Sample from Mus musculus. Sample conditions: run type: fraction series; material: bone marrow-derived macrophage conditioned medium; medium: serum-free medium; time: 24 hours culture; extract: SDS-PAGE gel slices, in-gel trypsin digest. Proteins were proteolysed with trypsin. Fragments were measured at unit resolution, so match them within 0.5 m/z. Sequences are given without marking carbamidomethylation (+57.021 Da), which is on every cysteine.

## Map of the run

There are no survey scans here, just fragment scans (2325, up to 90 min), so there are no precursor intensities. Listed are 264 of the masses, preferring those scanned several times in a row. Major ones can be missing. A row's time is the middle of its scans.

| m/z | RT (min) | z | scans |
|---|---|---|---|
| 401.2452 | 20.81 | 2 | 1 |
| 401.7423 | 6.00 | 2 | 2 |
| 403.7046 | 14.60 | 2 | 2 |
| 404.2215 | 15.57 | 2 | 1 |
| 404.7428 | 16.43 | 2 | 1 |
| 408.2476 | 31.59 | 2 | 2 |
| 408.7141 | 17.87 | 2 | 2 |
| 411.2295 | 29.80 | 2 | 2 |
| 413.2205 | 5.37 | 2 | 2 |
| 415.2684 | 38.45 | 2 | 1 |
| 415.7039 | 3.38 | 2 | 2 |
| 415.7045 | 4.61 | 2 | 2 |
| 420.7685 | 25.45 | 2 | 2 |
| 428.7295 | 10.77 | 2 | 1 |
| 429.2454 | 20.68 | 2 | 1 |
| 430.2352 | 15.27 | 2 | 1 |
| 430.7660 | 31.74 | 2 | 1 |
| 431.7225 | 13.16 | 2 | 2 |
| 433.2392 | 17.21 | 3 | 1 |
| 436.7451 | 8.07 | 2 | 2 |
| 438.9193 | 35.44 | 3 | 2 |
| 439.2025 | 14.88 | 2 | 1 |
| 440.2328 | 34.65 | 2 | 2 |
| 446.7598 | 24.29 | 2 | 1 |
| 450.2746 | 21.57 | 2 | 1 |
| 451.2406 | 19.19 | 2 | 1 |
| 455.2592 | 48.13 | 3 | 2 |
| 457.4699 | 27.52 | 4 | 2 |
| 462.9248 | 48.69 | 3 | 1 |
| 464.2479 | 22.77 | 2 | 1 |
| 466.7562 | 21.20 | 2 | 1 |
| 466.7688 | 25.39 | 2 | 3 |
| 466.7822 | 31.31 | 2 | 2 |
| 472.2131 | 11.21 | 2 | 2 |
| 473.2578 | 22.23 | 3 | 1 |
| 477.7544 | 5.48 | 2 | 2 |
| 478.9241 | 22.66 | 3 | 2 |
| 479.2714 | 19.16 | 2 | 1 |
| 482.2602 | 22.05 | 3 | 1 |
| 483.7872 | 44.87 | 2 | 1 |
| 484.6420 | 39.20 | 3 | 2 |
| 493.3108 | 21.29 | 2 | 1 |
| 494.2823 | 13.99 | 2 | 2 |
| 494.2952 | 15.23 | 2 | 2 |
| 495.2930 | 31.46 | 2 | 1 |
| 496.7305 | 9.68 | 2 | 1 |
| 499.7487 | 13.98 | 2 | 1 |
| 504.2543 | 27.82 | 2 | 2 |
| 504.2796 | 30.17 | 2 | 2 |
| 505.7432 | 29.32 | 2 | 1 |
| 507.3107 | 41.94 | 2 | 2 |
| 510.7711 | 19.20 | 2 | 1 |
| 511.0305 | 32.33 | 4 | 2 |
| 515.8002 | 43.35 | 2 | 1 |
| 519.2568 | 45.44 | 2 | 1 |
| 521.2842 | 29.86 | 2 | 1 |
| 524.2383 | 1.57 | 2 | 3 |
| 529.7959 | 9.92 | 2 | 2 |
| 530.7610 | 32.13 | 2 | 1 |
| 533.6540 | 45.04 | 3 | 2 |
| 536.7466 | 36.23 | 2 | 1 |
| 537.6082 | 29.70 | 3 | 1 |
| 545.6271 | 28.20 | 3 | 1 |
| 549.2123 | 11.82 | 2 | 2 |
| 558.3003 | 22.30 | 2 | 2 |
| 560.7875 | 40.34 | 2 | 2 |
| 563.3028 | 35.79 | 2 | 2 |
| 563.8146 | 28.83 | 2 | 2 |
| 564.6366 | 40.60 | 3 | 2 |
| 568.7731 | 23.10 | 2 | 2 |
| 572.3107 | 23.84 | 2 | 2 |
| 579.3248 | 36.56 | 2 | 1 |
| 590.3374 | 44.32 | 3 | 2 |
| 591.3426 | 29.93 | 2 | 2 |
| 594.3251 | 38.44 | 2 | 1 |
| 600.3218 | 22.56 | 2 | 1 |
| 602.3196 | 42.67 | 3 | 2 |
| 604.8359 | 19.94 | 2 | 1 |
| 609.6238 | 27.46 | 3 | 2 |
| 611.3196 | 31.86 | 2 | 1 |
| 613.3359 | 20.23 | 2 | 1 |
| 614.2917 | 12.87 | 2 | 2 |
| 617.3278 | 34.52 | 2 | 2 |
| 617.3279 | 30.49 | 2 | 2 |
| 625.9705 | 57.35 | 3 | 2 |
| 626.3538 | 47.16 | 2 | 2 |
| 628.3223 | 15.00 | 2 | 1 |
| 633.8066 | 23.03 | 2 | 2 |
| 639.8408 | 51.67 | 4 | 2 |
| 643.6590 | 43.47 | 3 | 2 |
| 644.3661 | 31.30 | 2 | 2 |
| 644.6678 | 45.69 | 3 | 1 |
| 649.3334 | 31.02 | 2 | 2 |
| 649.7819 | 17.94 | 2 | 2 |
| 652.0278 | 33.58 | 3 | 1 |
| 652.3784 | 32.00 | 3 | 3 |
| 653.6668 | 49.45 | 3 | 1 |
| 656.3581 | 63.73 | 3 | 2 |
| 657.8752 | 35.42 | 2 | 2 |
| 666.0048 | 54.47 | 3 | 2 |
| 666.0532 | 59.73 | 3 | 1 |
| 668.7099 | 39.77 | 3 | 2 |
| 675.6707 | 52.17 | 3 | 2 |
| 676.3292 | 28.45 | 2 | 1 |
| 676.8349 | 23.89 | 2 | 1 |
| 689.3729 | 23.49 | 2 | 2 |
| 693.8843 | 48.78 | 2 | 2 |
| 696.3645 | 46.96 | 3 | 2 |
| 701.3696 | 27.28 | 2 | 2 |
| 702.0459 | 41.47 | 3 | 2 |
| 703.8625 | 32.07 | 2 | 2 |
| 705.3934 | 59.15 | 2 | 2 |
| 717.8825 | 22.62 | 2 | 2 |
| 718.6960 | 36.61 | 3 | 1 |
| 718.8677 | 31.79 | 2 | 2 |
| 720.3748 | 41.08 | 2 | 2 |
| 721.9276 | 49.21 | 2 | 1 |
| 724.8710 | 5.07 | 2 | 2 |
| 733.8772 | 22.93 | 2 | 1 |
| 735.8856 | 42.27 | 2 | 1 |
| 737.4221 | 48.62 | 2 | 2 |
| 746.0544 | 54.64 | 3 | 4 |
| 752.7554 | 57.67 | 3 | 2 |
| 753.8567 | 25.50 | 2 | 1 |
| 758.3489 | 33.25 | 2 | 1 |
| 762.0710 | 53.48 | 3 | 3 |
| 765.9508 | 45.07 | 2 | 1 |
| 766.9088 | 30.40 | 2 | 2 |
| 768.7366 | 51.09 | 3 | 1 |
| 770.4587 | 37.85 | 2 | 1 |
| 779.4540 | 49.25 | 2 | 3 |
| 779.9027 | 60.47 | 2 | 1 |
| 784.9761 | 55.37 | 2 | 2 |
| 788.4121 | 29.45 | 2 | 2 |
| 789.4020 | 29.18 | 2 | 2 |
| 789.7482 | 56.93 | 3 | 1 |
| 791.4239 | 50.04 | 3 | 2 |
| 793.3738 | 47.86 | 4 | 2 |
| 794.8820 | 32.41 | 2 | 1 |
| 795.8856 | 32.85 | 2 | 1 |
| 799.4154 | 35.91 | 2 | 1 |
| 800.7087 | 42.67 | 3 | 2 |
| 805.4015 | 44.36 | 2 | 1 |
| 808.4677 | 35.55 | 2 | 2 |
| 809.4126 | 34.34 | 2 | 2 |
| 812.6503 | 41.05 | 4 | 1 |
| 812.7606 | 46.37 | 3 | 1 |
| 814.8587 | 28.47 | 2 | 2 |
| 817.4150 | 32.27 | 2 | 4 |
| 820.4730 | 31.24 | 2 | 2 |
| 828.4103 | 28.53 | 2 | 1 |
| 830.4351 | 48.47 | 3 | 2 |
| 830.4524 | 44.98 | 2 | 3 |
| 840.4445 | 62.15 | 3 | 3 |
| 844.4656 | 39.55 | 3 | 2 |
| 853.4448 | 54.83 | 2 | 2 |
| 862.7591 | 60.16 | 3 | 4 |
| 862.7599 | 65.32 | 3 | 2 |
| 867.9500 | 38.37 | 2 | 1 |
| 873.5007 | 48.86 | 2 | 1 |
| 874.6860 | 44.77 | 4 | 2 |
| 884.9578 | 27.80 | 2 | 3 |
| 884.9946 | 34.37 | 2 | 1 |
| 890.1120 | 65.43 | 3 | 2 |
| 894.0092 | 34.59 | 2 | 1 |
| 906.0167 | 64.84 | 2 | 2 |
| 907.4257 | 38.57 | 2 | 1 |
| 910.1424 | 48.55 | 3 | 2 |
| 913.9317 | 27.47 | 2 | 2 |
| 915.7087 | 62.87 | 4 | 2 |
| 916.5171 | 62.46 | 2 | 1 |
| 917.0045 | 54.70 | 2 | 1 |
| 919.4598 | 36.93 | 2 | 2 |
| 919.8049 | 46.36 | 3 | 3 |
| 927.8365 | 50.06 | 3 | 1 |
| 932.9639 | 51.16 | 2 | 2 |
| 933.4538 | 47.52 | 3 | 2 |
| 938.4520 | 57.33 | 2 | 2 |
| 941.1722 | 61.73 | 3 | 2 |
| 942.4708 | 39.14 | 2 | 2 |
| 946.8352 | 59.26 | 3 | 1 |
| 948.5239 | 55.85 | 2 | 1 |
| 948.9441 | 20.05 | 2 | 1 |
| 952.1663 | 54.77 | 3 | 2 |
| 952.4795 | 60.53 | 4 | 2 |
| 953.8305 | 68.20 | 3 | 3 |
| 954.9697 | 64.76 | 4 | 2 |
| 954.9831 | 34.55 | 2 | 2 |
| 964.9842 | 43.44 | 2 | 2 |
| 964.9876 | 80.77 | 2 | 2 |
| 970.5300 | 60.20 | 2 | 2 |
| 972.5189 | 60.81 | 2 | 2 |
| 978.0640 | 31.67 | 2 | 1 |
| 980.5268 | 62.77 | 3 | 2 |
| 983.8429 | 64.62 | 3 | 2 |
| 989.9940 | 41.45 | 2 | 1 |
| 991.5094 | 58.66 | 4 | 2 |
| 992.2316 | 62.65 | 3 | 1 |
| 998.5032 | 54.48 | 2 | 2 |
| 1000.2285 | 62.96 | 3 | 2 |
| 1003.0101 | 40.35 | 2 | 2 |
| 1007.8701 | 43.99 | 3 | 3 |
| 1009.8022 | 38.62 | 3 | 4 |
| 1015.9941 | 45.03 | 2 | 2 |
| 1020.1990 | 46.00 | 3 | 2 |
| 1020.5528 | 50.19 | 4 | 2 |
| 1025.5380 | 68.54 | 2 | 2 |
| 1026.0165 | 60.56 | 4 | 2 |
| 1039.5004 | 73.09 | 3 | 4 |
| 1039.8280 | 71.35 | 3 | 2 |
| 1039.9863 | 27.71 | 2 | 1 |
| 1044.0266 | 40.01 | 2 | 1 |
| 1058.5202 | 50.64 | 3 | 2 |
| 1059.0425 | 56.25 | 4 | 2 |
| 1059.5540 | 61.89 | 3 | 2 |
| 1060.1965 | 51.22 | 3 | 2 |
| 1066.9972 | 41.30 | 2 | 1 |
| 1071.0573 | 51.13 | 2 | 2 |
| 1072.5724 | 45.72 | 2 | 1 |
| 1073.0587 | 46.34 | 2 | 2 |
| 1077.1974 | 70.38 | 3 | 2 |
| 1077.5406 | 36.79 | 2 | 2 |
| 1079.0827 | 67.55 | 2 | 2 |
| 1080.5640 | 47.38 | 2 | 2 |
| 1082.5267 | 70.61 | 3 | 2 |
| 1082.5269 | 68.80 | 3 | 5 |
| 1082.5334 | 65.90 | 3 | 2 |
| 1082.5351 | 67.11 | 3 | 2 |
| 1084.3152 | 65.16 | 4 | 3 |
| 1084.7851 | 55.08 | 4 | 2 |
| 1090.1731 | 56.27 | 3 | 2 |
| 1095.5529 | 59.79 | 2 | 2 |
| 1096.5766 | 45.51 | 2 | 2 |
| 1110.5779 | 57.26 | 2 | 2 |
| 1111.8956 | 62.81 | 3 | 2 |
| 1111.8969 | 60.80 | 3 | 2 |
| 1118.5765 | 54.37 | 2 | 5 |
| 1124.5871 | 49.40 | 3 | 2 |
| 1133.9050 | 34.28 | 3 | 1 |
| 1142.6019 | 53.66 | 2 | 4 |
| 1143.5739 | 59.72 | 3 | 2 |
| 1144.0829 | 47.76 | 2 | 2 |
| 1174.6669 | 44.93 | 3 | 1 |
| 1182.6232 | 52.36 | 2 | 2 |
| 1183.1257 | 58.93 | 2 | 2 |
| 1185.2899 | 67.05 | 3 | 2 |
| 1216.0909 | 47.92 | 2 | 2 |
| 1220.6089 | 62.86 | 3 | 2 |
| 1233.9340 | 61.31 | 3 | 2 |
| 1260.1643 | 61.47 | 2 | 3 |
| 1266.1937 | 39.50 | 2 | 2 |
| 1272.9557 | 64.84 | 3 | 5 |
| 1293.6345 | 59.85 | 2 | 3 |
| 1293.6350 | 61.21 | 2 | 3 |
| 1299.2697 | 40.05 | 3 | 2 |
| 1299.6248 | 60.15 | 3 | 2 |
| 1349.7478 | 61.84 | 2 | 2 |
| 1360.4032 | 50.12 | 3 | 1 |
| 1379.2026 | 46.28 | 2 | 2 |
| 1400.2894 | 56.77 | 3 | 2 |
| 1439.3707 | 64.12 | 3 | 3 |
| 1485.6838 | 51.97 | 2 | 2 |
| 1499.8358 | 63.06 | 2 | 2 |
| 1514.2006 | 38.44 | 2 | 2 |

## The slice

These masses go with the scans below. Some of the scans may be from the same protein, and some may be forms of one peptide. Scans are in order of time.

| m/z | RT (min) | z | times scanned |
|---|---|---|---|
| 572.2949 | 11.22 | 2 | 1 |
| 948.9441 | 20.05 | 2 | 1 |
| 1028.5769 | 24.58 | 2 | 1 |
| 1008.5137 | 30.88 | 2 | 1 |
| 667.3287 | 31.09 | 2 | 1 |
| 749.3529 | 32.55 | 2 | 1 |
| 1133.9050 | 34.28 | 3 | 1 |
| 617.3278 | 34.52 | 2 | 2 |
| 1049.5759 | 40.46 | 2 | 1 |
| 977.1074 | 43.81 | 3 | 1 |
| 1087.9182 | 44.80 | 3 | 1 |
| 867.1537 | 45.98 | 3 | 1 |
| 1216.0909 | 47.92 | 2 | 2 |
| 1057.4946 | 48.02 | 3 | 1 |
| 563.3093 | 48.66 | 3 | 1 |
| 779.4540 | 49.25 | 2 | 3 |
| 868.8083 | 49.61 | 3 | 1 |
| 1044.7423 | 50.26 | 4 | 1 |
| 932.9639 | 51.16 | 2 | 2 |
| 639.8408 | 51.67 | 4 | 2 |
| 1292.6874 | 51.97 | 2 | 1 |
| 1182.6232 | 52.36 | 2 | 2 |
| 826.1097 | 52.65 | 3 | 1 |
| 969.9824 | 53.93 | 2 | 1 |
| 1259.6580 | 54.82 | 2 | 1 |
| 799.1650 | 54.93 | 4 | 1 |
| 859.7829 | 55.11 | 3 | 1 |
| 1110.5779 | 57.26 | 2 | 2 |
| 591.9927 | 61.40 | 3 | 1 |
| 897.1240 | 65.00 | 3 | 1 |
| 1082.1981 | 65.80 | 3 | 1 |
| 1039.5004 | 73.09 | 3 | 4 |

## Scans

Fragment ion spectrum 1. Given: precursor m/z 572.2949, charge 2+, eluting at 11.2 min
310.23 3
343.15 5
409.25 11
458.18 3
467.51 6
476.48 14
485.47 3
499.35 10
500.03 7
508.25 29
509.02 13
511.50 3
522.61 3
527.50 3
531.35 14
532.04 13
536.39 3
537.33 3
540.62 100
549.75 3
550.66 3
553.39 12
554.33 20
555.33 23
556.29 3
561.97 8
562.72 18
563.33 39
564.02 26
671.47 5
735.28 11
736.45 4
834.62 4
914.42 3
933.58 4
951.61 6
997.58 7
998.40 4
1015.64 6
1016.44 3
Candidate sequences:
1) KTSM(ox)RDVYK: 99%
Fragment ions: 563.33 = parent-H2O++; 508.25 = y8++; 735.28 = b6+; 409.25 = y3+; 499.35 = b8++ or y8-H2O++; 1015.64 = y8+; 736.45 = b6+ M+1; 834.62 = b7+; 914.42 = y7+; 1016.44 = y8+ M+1; 310.23 = y2+

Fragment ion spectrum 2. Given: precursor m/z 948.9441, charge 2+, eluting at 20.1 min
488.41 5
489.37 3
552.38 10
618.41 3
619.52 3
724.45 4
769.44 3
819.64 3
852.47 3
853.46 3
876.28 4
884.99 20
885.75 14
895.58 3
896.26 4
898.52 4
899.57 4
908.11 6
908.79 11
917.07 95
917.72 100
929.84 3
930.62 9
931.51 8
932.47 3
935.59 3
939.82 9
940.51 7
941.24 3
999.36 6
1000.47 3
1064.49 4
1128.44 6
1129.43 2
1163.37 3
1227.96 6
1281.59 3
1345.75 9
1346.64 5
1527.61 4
Candidate sequences: no peptide assigned

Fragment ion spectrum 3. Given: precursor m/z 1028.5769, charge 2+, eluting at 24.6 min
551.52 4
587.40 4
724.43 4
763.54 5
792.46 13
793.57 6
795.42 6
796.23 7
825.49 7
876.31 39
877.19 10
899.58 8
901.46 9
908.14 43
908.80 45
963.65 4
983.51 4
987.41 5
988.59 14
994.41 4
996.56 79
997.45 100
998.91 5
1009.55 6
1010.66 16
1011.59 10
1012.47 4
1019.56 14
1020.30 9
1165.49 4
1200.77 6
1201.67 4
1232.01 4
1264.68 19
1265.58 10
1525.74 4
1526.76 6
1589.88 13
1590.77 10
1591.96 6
Candidate sequences:
1) LKPKPIDVQVITHHM(ox)QR: 99%
Fragment ions: 908.14 = y15++; 1264.68 = y10+; 1589.88 = y13+; 792.46 = b7+; 1265.58 = y10+ M+1; 1590.77 = y13+ M+1; 825.49 = y6+; 793.57 = b7+ M+1; 1232.01 = b11+; 1165.49 = y9+; 724.43 = y5+; 587.40 = y4+

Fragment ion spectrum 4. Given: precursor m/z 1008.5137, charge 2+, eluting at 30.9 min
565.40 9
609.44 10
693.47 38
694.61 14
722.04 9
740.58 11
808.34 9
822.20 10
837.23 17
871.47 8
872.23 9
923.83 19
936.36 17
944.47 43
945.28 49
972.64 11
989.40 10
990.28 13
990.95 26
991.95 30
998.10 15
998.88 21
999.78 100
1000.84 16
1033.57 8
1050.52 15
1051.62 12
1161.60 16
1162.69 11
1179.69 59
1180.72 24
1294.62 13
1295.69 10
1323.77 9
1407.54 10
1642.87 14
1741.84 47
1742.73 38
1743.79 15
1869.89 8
Candidate sequences:
1) AVFQYIDENQDRYVKK: 99%
Fragment ions: 999.78 = parent-H2O++; 1179.69 = y9+; 1741.84 = b14+; 693.47 = y5+; 1742.73 = b14+ M+1; 1180.72 = y9+ M+1; 923.83 = y14++; 936.36 = y7+; 837.23 = b7+; 1161.60 = y9-H2O+; 1050.52 = y8+; 1642.87 = b13+; 694.61 = y5+ M+1; 1294.62 = y10+; 1051.62 = y8+ M+1; 1162.69 = y9-H2O+ M+1; 740.58 = b12++; 1407.54 = y11+; 1295.69 = y10+ M+1; 609.44 = b5+; 808.34 = y6+; 1323.77 = b11+; 1033.57 = y8-NH3+; 871.47 = b14++; 1869.89 = b15+

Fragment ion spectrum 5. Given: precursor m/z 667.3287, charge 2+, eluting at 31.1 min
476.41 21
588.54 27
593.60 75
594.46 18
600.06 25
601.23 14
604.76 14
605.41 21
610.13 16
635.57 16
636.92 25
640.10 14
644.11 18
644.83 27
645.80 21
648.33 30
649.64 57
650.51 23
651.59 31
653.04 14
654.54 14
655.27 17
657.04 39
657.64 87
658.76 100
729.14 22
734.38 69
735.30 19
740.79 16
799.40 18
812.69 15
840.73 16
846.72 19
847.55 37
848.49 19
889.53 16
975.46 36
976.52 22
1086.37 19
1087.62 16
Candidate sequences:
1) ASAEQIEEEVTK: 99%
Fragment ions: 734.38 = y6+; 847.55 = y7+; 975.46 = y8+; 588.54 = y10++; 976.52 = y8+ M+1; 729.14 = b7+; 605.41 = y5+; 476.41 = y4+; 735.30 = y6+ M+1; 848.49 = y7+ M+1; 1086.37 = b10+

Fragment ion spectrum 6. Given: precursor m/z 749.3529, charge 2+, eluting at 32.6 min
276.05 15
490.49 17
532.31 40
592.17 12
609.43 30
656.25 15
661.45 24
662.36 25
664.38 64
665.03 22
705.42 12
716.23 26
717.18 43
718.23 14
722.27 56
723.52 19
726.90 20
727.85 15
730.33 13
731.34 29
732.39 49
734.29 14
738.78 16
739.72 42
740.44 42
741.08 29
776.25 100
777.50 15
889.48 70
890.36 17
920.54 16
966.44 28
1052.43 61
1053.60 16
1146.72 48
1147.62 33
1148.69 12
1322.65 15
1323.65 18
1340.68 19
Relative to scan 4, this peptide measures about 518.32 Da lighter. Shared peaks include scan 4's b5+ and b11+. Shifted by that mass, divided by the ion's charge: scan 4's y8+ to 532.31 (y4+ here), y9+ to 661.45 (y5+ here), y10+ to 776.25 (y6+ here), y11+ to 889.48 (y7+ here), y14++ to 664.38 (y10++ here).
Candidate sequences:
1) AVFQYIDENQDR: 99%
Fragment ions: 776.25 = y6+; 889.48 = y7+; 664.38 = y10++; 1052.43 = y8+; 722.27 = b6+; 740.44 = parent-H2O++; 532.31 = y4+; 609.43 = b5+; 966.44 = b8+; 661.45 = y5+; 1323.65 = b11+; 890.36 = y7+ M+1; 1053.60 = y8+ M+1; 592.17 = b5-NH3+; 705.42 = b6-NH3+

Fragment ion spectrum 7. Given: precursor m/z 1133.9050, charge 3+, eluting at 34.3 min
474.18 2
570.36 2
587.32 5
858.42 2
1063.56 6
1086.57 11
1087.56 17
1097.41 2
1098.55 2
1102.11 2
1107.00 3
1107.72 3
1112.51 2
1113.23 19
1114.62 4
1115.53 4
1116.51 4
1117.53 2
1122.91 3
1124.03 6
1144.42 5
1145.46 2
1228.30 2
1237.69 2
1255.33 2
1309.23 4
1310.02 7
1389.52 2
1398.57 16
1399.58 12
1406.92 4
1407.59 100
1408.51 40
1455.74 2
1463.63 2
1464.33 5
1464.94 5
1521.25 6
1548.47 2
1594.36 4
Candidate sequences:
1) NVM(ox)LLPVGSADDGAHSQNEKLNRLNYIEGTK: 60%
2) another sequence or form: 40%
Fragment ions: 1407.59 = y26++; 1113.23 = b11+; 1398.57 = y26-H2O++ or y26-NH3++; 1086.57 = y19++; 587.32 = b5+; 1144.42 = y20++; 1309.23 = y24++; 1463.63 = y27++; 1548.47 = b28++; 570.36 = b5-NH3+; 474.18 = b4+

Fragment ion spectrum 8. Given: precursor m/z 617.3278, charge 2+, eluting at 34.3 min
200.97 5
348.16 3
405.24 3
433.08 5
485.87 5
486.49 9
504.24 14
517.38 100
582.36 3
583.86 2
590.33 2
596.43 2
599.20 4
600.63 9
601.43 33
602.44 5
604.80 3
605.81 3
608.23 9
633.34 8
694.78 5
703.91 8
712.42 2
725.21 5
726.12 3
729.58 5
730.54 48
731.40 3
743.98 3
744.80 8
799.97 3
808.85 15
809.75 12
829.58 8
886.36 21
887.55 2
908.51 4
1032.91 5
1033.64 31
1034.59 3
Candidate sequences:
1) TVFGVEPDLTR: 99%
Fragment ions: 517.38 = y9++; 730.54 = y6+; 601.43 = y5+; 1033.64 = y9+; 886.36 = y8+; 504.24 = y4+ or b5+; 486.49 = b5-H2O+ or y4-H2O+; 608.23 = parent-H2O++; 633.34 = b6+; 829.58 = y7+; 602.44 = y5+ M+1; 731.40 = y6+ M+1; 1034.59 = y9+ M+1; 405.24 = b4+; 348.16 = b3+; 887.55 = y8+ M+1

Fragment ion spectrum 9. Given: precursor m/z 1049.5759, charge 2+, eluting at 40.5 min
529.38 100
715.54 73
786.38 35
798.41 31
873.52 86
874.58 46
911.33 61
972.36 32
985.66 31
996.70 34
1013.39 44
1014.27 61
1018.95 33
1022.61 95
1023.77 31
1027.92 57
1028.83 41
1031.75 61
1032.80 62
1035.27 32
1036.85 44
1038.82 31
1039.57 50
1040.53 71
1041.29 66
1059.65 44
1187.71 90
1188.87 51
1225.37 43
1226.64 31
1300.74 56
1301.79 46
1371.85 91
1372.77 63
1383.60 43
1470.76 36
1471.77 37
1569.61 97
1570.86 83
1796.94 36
Candidate sequences:
1) KLAEWVAIQSVSAWPEKR: 99%
Fragment ions: 529.38 = y4+; 1371.85 = y12+; 1187.71 = y10+; 873.52 = y7+; 715.54 = y5+; 1040.53 = parent-H2O++; 1372.77 = y12+ M+1; 1300.74 = y11+; 1188.87 = y10+ M+1; 1039.57 = b9+; 874.58 = y7+ M+1; 1301.79 = y11+ M+1; 1059.65 = y9+; 1471.77 = y13+ M+1; 1470.76 = y13+; 786.38 = y6+; 972.36 = y8+; 798.41 = b7+; 985.66 = y17++

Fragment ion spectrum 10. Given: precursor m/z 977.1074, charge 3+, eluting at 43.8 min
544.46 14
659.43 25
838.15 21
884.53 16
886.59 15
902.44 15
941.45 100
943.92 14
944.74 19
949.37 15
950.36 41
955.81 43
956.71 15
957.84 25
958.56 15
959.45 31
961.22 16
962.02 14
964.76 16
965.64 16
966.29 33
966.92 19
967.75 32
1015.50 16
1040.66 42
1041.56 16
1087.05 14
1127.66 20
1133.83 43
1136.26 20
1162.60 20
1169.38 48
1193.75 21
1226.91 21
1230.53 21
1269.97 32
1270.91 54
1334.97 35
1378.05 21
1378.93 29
Candidate sequences:
1) M(ox)NESDAWFEEKQQQFENLDQQLR: 99%
Fragment ions: 1169.38 = y18++; 1133.83 = y17++; 1040.66 = y16++; 1334.97 = y21++; 1269.97 = y20++; 659.43 = y5+; 838.15 = y13++; 1226.91 = y19++; 1378.05 = b22++; 1193.75 = b19++; 1136.26 = b18++; 1162.60 = y9+; 966.92 = y15++; 884.53 = b14++; 1015.50 = y8+; 886.59 = y7+; 902.44 = y14++; 544.46 = y4+

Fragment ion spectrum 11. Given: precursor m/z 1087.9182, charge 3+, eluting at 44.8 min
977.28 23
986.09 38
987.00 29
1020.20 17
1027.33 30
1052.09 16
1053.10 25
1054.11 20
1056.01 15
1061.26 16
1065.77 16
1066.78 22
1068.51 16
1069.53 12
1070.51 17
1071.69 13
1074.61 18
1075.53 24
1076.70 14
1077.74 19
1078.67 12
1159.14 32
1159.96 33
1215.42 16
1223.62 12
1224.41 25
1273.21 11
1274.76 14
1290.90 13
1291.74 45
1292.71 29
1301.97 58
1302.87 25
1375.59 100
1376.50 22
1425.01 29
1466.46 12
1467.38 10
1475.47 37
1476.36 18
Candidate sequences:
1) ALKTVFGVEPDLTREGGSIPVTLTFQEATGK: 90%
Fragment ions: 1375.59 = y26++; 1301.97 = y25++; 1291.74 = y12+; 986.09 = b19++; 1475.47 = y28++; 1159.14 = y22++; 1292.71 = y12+ M+1; 1425.01 = y27++; 1053.10 = y20++; 1223.62 = y23++; 1273.21 = y24++

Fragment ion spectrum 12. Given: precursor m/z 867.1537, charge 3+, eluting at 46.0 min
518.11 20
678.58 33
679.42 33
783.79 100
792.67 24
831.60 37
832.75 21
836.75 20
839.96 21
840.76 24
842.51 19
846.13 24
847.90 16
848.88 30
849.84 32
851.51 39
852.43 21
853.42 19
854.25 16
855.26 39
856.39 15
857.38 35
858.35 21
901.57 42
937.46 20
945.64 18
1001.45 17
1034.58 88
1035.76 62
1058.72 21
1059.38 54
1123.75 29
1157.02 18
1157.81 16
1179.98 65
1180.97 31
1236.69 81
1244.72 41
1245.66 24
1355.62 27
Candidate sequences:
1) KLLEGEESRISLPLPTFSSLNLR: 90%
Fragment ions: 783.79 = b14++; 1034.58 = y9+; 1179.98 = y21++; 1035.76 = y9+ M+1; 1244.72 = y11+; 857.38 = y15++; 678.58 = b12++; 679.42 = y12++; 1355.62 = b12+; 1245.66 = y11+ M+1; 1058.72 = y19++; 518.11 = y9++; 937.46 = y8+; 1157.02 = b21++

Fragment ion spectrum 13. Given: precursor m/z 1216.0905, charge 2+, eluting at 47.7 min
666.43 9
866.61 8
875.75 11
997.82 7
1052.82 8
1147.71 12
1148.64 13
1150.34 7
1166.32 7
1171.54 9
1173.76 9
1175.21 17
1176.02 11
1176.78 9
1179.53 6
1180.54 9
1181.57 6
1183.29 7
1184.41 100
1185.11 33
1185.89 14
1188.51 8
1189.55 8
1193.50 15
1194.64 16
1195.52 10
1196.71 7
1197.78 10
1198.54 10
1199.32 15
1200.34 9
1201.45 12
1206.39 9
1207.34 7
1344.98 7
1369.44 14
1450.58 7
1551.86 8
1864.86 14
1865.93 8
Candidate sequences:
1) M(ox)YQKGQETSTNPIASIFAWSR: 60%
2) another sequence or form: 40%
Fragment ions: 1864.86 = y17+; 1147.71 = y10+; 666.43 = y5+; 1865.93 = y17+ M+1; 866.61 = y7+; 1344.98 = y12-H2O+

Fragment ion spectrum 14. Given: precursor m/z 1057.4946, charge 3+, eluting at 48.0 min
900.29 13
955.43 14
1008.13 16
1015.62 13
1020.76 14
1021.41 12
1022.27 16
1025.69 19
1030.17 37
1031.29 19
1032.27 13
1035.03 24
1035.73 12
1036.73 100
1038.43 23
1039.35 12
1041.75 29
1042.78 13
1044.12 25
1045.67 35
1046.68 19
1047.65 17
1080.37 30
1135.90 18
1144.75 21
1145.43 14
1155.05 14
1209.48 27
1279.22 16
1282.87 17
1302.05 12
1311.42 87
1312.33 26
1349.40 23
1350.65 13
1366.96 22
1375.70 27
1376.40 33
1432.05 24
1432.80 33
Candidate sequences:
1) FCLEGM(ox)EESGSEGLDELIFAQKDKFFK: 90%
Fragment ions: 1036.73 = y18++; 1311.42 = y23++; 1080.37 = y19++ or b19++; 1209.48 = y21++; 1375.70 = y24++; 1432.05 = y25++; 1144.75 = y20++; 1282.87 = y22++; 1008.13 = y17++; 900.29 = y15++

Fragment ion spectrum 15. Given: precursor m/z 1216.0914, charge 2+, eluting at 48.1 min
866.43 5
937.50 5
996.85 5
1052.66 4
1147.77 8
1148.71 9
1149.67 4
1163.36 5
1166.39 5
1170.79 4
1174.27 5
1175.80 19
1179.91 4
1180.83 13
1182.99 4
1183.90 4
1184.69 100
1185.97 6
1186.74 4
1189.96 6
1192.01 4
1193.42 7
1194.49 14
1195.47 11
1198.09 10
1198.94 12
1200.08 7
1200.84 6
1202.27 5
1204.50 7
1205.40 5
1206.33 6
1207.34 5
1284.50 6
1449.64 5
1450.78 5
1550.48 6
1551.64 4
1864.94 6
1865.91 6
Candidate sequences:
1) M(ox)YQKGQETSTNPIASIFAWSR: 90%
Fragment ions: 1147.77 = y10+; 1864.94 = y17+; 1865.91 = y17+ M+1; 1284.50 = b11+; 937.50 = y8+; 1450.78 = y13+ M+1; 1449.64 = y13+; 866.43 = y7+

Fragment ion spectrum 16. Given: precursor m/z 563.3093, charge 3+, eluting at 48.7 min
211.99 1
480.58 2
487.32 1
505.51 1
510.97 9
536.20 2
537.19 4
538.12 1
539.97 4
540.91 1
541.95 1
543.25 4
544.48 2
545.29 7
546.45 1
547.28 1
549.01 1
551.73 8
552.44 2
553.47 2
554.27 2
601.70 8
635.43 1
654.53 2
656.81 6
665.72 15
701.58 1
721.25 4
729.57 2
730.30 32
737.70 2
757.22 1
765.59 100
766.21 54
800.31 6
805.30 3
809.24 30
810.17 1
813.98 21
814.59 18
Candidate sequences:
1) ASAEQIEEEVTKLLK: 99%
Fragment ions: 765.59 = y13++; 730.30 = y12++; 809.24 = y14++; 665.72 = y11++; 510.97 = y13+++; 601.70 = y10++; 539.97 = y14+++; 480.58 = y8++

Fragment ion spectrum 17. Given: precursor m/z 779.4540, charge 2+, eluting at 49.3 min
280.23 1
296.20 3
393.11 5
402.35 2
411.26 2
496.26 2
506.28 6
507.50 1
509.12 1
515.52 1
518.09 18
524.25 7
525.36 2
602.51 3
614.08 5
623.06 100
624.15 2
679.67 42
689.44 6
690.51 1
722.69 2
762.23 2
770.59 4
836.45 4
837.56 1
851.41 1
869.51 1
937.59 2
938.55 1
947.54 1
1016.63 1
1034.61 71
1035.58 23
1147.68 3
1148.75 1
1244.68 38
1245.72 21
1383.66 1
Relative to scan 12, this peptide measures about 1041.55 Da lighter. Recurring here: that scan's y9+, y9++, y11+ and y12++.
Candidate sequences:
1) ISLPLPTFSSLNLR: 99%
Fragment ions: 623.06 = y11++; 1034.61 = y9+; 679.67 = y12++; 1244.68 = y11+; 1035.58 = y9+ M+1; 1245.72 = y11+ M+1; 518.09 = y9++; 524.25 = b5+; 689.44 = y6+; 506.28 = b5-H2O+; 614.08 = y11-H2O++; 393.11 = b4-H2O+; 836.45 = y7+; 770.59 = parent-H2O++; 296.20 = b3-H2O+; 1147.68 = y10+; 602.51 = y5+; 525.36 = b5+ M+1; 690.51 = y6+ M+1; 837.56 = y7+ M+1; 869.51 = b8+; 1148.75 = y10+ M+1

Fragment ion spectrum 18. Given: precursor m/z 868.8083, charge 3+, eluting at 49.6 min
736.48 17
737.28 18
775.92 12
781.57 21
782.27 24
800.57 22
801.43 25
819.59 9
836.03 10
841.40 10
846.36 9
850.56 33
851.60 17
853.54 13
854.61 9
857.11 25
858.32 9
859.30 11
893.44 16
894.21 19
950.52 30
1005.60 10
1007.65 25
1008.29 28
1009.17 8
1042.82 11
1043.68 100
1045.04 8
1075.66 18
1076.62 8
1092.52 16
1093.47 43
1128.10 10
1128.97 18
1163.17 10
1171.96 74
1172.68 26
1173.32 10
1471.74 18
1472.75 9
Candidate sequences:
1) VYSAVADLWKPWLGEEAISTLKK: 99%
Fragment ions: 1171.96 = y21++; 950.52 = y16++; 801.43 = b8-H2O+; 1007.65 = y17++; 800.57 = y14++; 781.57 = y21+++; 1471.74 = y13+; 1075.66 = y10+; 736.48 = y13++; 893.44 = y15++; 1092.52 = y19++; 1005.60 = b9+; 836.03 = y22+++; 1128.10 = y20++; 819.59 = b8+; 1472.75 = y13+ M+1; 1076.62 = y10+ M+1

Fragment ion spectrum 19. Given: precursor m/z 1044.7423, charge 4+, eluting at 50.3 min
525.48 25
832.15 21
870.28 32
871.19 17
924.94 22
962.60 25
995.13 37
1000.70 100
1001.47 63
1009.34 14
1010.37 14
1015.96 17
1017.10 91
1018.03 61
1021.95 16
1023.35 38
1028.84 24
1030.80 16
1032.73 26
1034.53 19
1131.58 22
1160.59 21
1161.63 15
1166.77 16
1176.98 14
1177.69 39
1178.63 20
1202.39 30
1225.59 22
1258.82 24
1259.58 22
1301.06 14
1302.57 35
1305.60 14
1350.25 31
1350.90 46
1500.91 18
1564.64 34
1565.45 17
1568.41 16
Candidate sequences:
1) KFDLGQDVIDFTGHSLALYRTDDYLDQPCCETINR: 90%
Fragment ions: 1000.70 = b26+++; 1177.69 = y9+; 1302.57 = y21++; 1564.64 = b27++; 870.28 = b23+++; 1350.25 = y34+++; 1202.39 = y19++; 525.48 = y8++; 1258.82 = y20++; 1131.58 = b10+; 1160.59 = y9-NH3+; 1178.63 = y9+ M+1; 1015.96 = y25+++; 1166.77 = y18++; 1161.63 = y9-NH3+ M+1; 1301.06 = y33+++

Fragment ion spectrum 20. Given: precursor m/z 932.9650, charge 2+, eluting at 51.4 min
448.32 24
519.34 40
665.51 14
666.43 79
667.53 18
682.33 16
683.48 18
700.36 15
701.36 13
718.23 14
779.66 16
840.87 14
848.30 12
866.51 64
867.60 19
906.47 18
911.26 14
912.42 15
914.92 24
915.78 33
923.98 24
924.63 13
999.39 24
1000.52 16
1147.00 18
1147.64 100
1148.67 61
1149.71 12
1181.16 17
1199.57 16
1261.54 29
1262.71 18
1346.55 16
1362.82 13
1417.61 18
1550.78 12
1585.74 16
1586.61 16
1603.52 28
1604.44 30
Against scan 15, this peptide measures about 566.25 Da lighter. Shared peaks include scan 15's y7+ and y10+. Shifted by that mass: scan 15's b11+ to 718.23 (b7+ here).
Candidate sequences:
1) GQETSTNPIASIFAWSR: 99%
Fragment ions: 1147.64 = y10+; 666.43 = y5+; 866.51 = y7+; 1148.67 = y10+ M+1; 519.34 = y4+; 1604.44 = b15+ M+1; 1261.54 = y11+; 1603.52 = b15+; 999.39 = b10+; 448.32 = y3+; 923.98 = parent-H2O++; 867.60 = y7+ M+1; 1262.71 = y11+ M+1; 1417.61 = b14+; 667.53 = y5+ M+1; 1346.55 = b13+; 1000.52 = b10+ M+1; 1586.61 = b15-H2O+ M+1; 1199.57 = b12+; 1585.74 = b15-H2O+; 700.36 = b7-H2O+; 911.26 = b9-NH3+; 718.23 = b7+; 1362.82 = y12+; 1550.78 = y14+

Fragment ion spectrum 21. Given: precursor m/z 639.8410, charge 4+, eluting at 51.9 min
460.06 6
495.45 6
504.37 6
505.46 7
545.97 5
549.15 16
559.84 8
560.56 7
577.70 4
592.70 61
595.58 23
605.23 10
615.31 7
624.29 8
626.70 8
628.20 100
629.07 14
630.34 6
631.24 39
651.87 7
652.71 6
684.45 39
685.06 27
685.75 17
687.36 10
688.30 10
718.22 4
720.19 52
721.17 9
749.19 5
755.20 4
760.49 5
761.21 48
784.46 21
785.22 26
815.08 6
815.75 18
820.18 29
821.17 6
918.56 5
Candidate sequences:
1) IYKVPSTEAEALASSLM(ox)GLFEKR: 99%
Fragment ions: 628.20 = y11++; 592.70 = y10++; 720.19 = y13++; 684.45 = y12++; 820.18 = y15++; 595.58 = b11++; 784.46 = y14++; 687.36 = b13++; 559.84 = b10++; 505.46 = y8++; 651.87 = b12++; 495.45 = b9++; 504.37 = b4+; 918.56 = b8+

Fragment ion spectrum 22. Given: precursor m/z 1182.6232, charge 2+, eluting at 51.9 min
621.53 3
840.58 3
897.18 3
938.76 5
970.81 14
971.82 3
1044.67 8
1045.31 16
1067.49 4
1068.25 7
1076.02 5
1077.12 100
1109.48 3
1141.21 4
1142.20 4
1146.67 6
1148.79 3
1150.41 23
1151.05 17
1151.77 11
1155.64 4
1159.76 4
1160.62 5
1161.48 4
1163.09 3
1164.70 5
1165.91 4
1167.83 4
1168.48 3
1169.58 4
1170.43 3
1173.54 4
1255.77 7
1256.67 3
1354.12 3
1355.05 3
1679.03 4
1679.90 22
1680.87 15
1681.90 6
Candidate sequences:
1) LVPDM(ox)IPEVVSEQVSSYLSKK: 90%
Fragment ions: 1679.90 = y15+; 1680.87 = y15+ M+1; 970.81 = y17++; 1151.77 = y10-NH3+; 1255.77 = y11+; 1173.54 = parent-H2O++; 840.58 = y15++; 897.18 = y16++; 1256.67 = y11+ M+1

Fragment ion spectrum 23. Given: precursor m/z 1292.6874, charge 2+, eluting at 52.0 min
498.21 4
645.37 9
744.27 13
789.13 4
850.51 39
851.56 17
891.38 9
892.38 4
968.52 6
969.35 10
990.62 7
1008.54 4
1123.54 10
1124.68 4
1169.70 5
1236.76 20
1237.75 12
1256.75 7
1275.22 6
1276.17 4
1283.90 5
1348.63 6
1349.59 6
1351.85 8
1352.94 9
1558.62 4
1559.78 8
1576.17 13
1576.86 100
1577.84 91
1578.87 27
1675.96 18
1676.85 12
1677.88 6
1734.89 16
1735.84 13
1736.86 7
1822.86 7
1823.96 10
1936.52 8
Candidate sequences:
1) FVSISDLFVPKDLGTDSQIFISR: 90%
Fragment ions: 1576.86 = y14+; 1577.84 = y14+ M+1; 850.51 = y7+; 1236.76 = y11+; 1675.96 = y15+; 851.56 = y7+ M+1; 1734.89 = b16+; 1735.84 = b16+ M+1; 744.27 = b7-H2O+; 1676.85 = y15+ M+1; 1237.75 = y11+ M+1; 1123.54 = y10+; 891.38 = b8-H2O+; 1351.85 = y12+; 1559.78 = y14-NH3+; 990.62 = b9-H2O+; 1822.86 = y16+; 968.52 = y17++; 1348.63 = b12+; 1283.90 = parent-H2O++; 1169.70 = y21++; 1008.54 = b9+; 892.38 = b8-H2O+ M+1; 789.13 = y14++; 1124.68 = y10+ M+1

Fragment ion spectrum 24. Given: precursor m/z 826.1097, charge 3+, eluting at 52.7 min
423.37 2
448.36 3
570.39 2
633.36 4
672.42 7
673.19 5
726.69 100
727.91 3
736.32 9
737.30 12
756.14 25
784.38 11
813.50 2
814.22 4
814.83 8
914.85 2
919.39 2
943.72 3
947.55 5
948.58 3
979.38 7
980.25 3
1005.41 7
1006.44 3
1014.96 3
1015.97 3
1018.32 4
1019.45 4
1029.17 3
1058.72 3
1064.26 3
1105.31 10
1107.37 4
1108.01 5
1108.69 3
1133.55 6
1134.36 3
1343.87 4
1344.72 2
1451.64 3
Relative to scan 18, this peptide measures about 128.10 Da lighter. Recurring here: that scan's b9+. Moved by the same mass, divided by the ion's charge: scan 18's y10+ to 947.55 (y9+ here), y13+ to 1343.87 (y12+ here), y13++ to 672.42 (y12++ here), y14++ to 736.32 (y13++ here), y17++ to 943.72 (y16++ here).
Candidate sequences:
1) VYSAVADLWKPWLGEEAISTLK: 90%
Fragment ions: 736.32 = y13++; 672.42 = y12++; 1005.41 = b9+; 1133.55 = b10+; 947.55 = y9+; 1343.87 = y12+; 1058.72 = b19++; 1014.96 = b18++; 943.72 = y16++; 1134.36 = b10+ M+1; 1006.44 = b9+ M+1; 948.58 = y9+ M+1; 1064.26 = y19++; 448.36 = y4+; 1344.72 = y12+ M+1

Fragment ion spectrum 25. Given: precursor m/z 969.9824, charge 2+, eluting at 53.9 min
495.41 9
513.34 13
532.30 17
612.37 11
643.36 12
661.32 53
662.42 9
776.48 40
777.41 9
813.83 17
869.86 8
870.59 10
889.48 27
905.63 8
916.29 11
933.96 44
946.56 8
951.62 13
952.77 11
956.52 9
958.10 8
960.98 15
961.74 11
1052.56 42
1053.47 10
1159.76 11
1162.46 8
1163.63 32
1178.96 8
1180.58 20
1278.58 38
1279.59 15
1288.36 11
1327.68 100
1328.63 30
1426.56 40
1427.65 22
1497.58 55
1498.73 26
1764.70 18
Relative to scan 6, this peptide measures about 441.26 Da heavier. The peaks in common include scan 6's y4+, y5+, y6+, y7+ and y8+. Shifted by that mass: that scan's b6+ to 1163.63 (b10+ here), b11+ to 1764.70 (b15+ here).
Candidate sequences:
1) (ac)-SALKAVFQYIDENQDR: 99%
Fragment ions: 1327.68 = y10+; 1497.58 = y12+; 661.32 = y5+; 1052.56 = y8+; 776.48 = y6+; 1426.56 = y11+; 1278.58 = b11+; 1163.63 = b10+; 1328.63 = y10+ M+1; 889.48 = y7+; 1498.73 = y12+ M+1; 1427.65 = y11+ M+1; 1180.58 = y9+; 1764.70 = b15+; 813.83 = y13++; 532.30 = y4+; 960.98 = parent-H2O++; 1279.59 = b11+ M+1; 513.34 = b5+; 643.36 = y5-H2O+; 612.37 = b6+; 1053.47 = y8+ M+1; 495.41 = b5-H2O+; 662.42 = y5+ M+1; 777.41 = y6+ M+1; 905.63 = y15++; 1162.46 = y9-H2O+

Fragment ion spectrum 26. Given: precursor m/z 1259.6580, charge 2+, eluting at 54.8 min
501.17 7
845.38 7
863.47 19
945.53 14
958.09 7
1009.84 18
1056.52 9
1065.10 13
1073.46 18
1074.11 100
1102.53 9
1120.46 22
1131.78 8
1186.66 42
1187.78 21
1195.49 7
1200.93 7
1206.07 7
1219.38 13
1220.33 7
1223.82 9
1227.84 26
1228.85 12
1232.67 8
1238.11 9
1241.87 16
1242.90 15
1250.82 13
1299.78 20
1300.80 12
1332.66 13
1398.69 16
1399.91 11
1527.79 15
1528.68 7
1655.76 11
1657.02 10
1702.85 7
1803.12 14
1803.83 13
Candidate sequences:
1) (ac)-SQDGASQFQEVILQELELSVKK: 99%
Fragment ions: 1186.66 = y10+; 1120.46 = b10+; 1187.78 = y10+ M+1; 1299.78 = y11+; 863.47 = b8+; 1009.84 = y17++; 1073.46 = y9+; 1398.69 = y12+; 1527.79 = y13+; 945.53 = y8+; 1803.12 = y15+; 1219.38 = b11+; 1250.82 = parent-H2O++; 1332.66 = b12+; 1300.80 = y11+ M+1; 1655.76 = y14+; 1102.53 = b10-H2O+; 1056.52 = y9-NH3+; 1702.85 = b15+; 501.17 = b5+; 1528.68 = y13+ M+1; 1195.49 = y21++; 1220.33 = b11+ M+1; 845.38 = b8-H2O+

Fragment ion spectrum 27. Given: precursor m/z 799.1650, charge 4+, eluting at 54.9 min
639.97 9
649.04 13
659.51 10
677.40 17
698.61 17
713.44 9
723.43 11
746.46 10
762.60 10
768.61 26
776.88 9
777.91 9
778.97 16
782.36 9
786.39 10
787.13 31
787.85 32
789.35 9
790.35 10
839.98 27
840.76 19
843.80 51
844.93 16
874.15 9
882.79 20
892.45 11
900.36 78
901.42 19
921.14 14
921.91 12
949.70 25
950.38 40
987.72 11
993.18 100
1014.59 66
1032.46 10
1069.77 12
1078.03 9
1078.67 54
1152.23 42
Candidate sequences:
1) AM(ox)SQDGASQFQEVILQELELSVKKELEK: 90%
Fragment ions: 900.36 = y15++; 843.80 = y14++; 787.13 = y13++; 949.70 = y16++; 677.40 = b7+; 892.45 = b9+; 1078.03 = y18++

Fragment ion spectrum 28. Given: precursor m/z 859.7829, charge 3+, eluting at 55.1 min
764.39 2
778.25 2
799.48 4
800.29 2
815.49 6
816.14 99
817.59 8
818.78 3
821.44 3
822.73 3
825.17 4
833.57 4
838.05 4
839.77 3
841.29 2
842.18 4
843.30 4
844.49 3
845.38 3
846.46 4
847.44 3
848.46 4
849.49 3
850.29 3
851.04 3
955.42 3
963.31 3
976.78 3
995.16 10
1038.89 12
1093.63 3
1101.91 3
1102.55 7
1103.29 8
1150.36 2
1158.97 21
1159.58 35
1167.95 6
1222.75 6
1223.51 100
Candidate sequences:
1) LNYIEGTKM(ox)LAAYLYEVSQLKN: 90%
Fragment ions: 1223.51 = b21++; 816.14 = b21+++; 1159.58 = b20++; 1038.89 = b18++; 995.16 = b17++; 817.59 = y7+; 818.78 = y7+ M+1

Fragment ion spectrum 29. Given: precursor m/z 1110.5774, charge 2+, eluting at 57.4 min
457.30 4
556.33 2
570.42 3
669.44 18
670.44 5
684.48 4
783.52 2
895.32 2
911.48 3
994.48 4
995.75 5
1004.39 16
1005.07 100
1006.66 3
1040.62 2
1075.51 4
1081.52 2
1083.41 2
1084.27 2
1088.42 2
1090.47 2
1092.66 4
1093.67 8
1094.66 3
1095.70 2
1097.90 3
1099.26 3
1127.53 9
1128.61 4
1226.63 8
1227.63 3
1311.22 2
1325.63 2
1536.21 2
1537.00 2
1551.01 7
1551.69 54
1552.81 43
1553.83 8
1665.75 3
Candidate sequences:
1) LVPDMIPEVVSEQVSSYLSK: 99%
Fragment ions: 1551.69 = y14+; 1552.81 = y14+ M+1; 669.44 = b6+; 1004.39 = y18++; 1127.53 = y10+; 1226.63 = y11+; 1093.67 = b10+; 670.44 = b6+ M+1; 1128.61 = y10+ M+1; 684.48 = y6+; 994.48 = b9+; 1075.51 = b10-H2O+; 1227.63 = y11+ M+1; 1094.66 = b10+ M+1; 911.48 = y8+; 1537.00 = b14+; 1325.63 = y12+; 1040.62 = y9+; 783.52 = y7+; 556.33 = b5+; 895.32 = b8+

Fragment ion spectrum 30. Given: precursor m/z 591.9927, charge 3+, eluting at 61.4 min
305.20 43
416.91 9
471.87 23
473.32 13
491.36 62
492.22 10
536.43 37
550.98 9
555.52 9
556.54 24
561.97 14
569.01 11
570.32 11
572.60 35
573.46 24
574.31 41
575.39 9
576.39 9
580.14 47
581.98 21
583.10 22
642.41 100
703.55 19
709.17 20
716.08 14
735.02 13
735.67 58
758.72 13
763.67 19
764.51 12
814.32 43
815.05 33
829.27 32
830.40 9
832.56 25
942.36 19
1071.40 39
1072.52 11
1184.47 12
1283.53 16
Candidate sequences:
1) (ac)-SEVTKELLELVWGTK: 99%
Fragment ions: 642.41 = b11++; 491.36 = y4+; 735.67 = b12++; 814.32 = b14++; 305.20 = y3+; 1071.40 = b9+; 536.43 = b9++; 829.27 = b7+; 832.56 = y7+; 471.87 = b8++; 709.17 = y12++; 942.36 = b8+; 763.67 = b13++; 1283.53 = b11+; 716.08 = b6+; 473.32 = y8++; 758.72 = y13++; 1184.47 = b10+; 1072.52 = b9+ M+1; 569.01 = b5-H2O+; 492.22 = y4+ M+1; 830.40 = b7+ M+1; 416.91 = y7++

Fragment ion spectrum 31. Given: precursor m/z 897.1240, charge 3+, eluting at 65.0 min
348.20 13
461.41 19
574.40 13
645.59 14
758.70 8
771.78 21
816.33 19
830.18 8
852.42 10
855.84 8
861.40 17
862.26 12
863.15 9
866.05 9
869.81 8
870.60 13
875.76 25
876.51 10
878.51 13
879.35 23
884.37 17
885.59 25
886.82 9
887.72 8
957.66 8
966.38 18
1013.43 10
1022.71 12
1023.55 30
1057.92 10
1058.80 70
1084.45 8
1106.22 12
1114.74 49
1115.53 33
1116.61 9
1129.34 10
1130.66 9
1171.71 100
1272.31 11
Candidate sequences:
1) M(ox)AYYLQNLFLDTAANDAIALLNSK: 90%
Fragment ions: 1171.71 = b21++; 1058.80 = y10+ or b19++; 1114.74 = b20++; 461.41 = y4+; 816.33 = b14++; 966.38 = b17++; 645.59 = y6+; 574.40 = y5+; 348.20 = y3+; 1106.22 = b20-H2O++; 1013.43 = b8+; 957.66 = b17-H2O++; 758.70 = y7+; 830.18 = y16-H2O++

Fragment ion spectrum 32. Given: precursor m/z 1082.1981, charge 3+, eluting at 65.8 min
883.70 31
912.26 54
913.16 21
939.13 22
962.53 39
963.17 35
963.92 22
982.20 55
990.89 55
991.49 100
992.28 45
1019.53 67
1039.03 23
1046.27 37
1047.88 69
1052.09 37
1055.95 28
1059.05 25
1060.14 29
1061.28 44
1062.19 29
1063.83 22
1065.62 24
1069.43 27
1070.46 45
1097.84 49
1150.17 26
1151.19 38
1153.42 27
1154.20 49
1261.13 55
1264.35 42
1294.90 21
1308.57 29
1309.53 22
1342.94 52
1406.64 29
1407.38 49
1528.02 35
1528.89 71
Candidate sequences:
1) (ac)-M(ox)NEEYDVIVLGTGLTECILSGIM(ox)SVNGKK: 90%
Fragment ions: 1261.13 = y24++; 990.89 = y19++; 912.26 = y17++ or b16++; 1264.35 = b10+; 962.53 = y18++; 1151.19 = b9+; 1052.09 = b8+; 1528.02 = y28++; 883.70 = y16++; 1406.64 = y26++; 1153.42 = y22++; 939.13 = b7+

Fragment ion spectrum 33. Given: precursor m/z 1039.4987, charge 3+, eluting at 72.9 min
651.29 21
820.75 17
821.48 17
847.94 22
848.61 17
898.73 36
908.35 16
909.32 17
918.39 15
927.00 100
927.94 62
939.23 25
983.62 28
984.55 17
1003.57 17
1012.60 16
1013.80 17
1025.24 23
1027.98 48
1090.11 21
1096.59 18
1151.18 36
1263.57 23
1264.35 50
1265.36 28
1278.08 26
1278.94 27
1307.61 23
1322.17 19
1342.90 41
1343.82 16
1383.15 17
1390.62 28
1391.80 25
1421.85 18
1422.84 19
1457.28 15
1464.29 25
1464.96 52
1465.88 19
Relative to scan 32, this peptide measures about 128.10 Da lighter. Shared peaks include scan 32's b7+, b9+ and b10+. Shifted by that mass, divided by the ion's charge: that scan's y18++ to 898.73 (y17++ here), y19++ to 927.00 (y18++ here), y26++ to 1342.90 (y25++ here), y28++ to 1464.29 (y27++ here).
Candidate sequences:
1) (ac)-M(ox)NEEYDVIVLGTGLTECILSGIM(ox)SVNGK: 90%
Fragment ions: 927.00 = y18++; 1264.35 = b10+; 1342.90 = y25++; 898.73 = y17++; 1151.18 = b9+; 983.62 = y19++; 1265.36 = b10+ M+1; 1278.08 = y24++; 1464.29 = y27++; 939.23 = b7+; 847.94 = y16++; 651.29 = y6+; 821.48 = y8+; 908.35 = y9+; 1457.28 = b26++

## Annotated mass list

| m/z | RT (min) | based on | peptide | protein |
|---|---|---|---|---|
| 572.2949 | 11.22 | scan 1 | KTSM(ox)RDVYK | Gdi2 |
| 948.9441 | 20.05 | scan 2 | no label | - |
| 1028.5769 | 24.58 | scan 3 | LKPKPIDVQVITHHM(ox)QR | Actr3 |
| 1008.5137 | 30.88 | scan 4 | AVFQYIDENQDRYVKK | Cndp2 |
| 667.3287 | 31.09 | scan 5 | ASAEQIEEEVTK | Hars1 |
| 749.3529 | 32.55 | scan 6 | AVFQYIDENQDR | Cndp2 |
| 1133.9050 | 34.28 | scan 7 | NVM(ox)LLPVGSADDGAHSQNEKLNRLNYIEGTK (uncertain) | Cndp2, if the peptide is right |
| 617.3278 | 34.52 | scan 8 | TVFGVEPDLTR | Cndp2 |
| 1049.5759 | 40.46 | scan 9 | KLAEWVAIQSVSAWPEKR | Cndp2 |
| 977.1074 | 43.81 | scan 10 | M(ox)NESDAWFEEKQQQFENLDQQLR | Snx2 |
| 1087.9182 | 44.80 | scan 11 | ALKTVFGVEPDLTREGGSIPVTLTFQEATGK | Cndp2 |
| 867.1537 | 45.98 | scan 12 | KLLEGEESRISLPLPTFSSLNLR | Vim |
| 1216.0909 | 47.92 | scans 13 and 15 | M(ox)YQKGQETSTNPIASIFAWSR | Idh1 |
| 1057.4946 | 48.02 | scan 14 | FCLEGM(ox)EESGSEGLDELIFAQKDKFFK | Cndp2 |
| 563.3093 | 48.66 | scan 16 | ASAEQIEEEVTKLLK | Hars1 |
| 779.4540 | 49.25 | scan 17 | ISLPLPTFSSLNLR | Vim |
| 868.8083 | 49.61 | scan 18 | VYSAVADLWKPWLGEEAISTLKK | Smpdl3a |
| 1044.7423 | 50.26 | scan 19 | KFDLGQDVIDFTGHSLALYRTDDYLDQPCCETINR | Gdi2 |
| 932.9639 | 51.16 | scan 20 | GQETSTNPIASIFAWSR | Idh1 |
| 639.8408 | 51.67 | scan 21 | IYKVPSTEAEALASSLM(ox)GLFEKR | Gdi2 |
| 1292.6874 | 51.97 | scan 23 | FVSISDLFVPKDLGTDSQIFISR | Gdi2 |
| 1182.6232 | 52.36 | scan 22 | LVPDM(ox)IPEVVSEQVSSYLSKK | Cndp2 |
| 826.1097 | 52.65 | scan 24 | VYSAVADLWKPWLGEEAISTLK | Smpdl3a |
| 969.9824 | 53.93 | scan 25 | (ac)-SALKAVFQYIDENQDR | Cndp2 |
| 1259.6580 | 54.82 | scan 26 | (ac)-SQDGASQFQEVILQELELSVKK | Ugp2 |
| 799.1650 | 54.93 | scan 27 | AM(ox)SQDGASQFQEVILQELELSVKKELEK | Ugp2 |
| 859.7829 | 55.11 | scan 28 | LNYIEGTKM(ox)LAAYLYEVSQLKN | Cndp2 |
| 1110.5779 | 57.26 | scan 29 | LVPDMIPEVVSEQVSSYLSK | Cndp2 |
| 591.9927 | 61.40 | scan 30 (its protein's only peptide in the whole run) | (ac)-SEVTKELLELVWGTK | Mindy3 (rests on one peptide) |
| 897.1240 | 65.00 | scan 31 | M(ox)AYYLQNLFLDTAANDAIALLNSK | Tgtp1 |
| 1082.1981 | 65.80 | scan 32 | (ac)-M(ox)NEEYDVIVLGTGLTECILSGIM(ox)SVNGKK | Gdi2 |
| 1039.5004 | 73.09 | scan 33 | (ac)-M(ox)NEEYDVIVLGTGLTECILSGIM(ox)SVNGK | Gdi2 |

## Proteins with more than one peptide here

- Scans 1, 19, 21, 23, 32 and 33: 6 peptides of Rab GDP dissociation inhibitor beta (Gdi2, Q61598). These scans cover residues 1-29, 116-138, 165-208 and 380-402 of its 445 residues.
- Scans 4, 6, 8, 9, 11, 14, 22, 25, 28 and 29: 10 peptides of Cytosolic non-specific dipeptidase (Cndp2, Q9D1A2). These scans cover residues 2-38, 160-186, 344-364, 400-430 and 454-475 of its 475 residues. Scan 7 may belong here too.
- Scans 5 and 16: 2 peptides of Histidine--tRNA ligase, cytoplasmic (Hars1, Q61035). These scans cover residues 26-40 of its 509 residues.
- Scans 12 and 17: 2 peptides of Vimentin (Vim, P20152). These scans cover residues 402-424 of its 466 residues.
- Scans 15 and 20: 2 peptides of Isocitrate dehydrogenase [NADP] cytoplasmic (Idh1, O88844). These scans cover residues 318-338 of its 414 residues. Scan 13 may belong here too.
- Scans 18 and 24: 2 peptides of Cyclic GMP-AMP phosphodiesterase SMPDL3A (Smpdl3a, P70158). These scans cover residues 164-186 of its 445 residues.
- Scans 26 and 27: 2 peptides of UTP--glucose-1-phosphate uridylyltransferase (Ugp2, Q91ZJ5). These scans cover residues 11-38 of its 508 residues.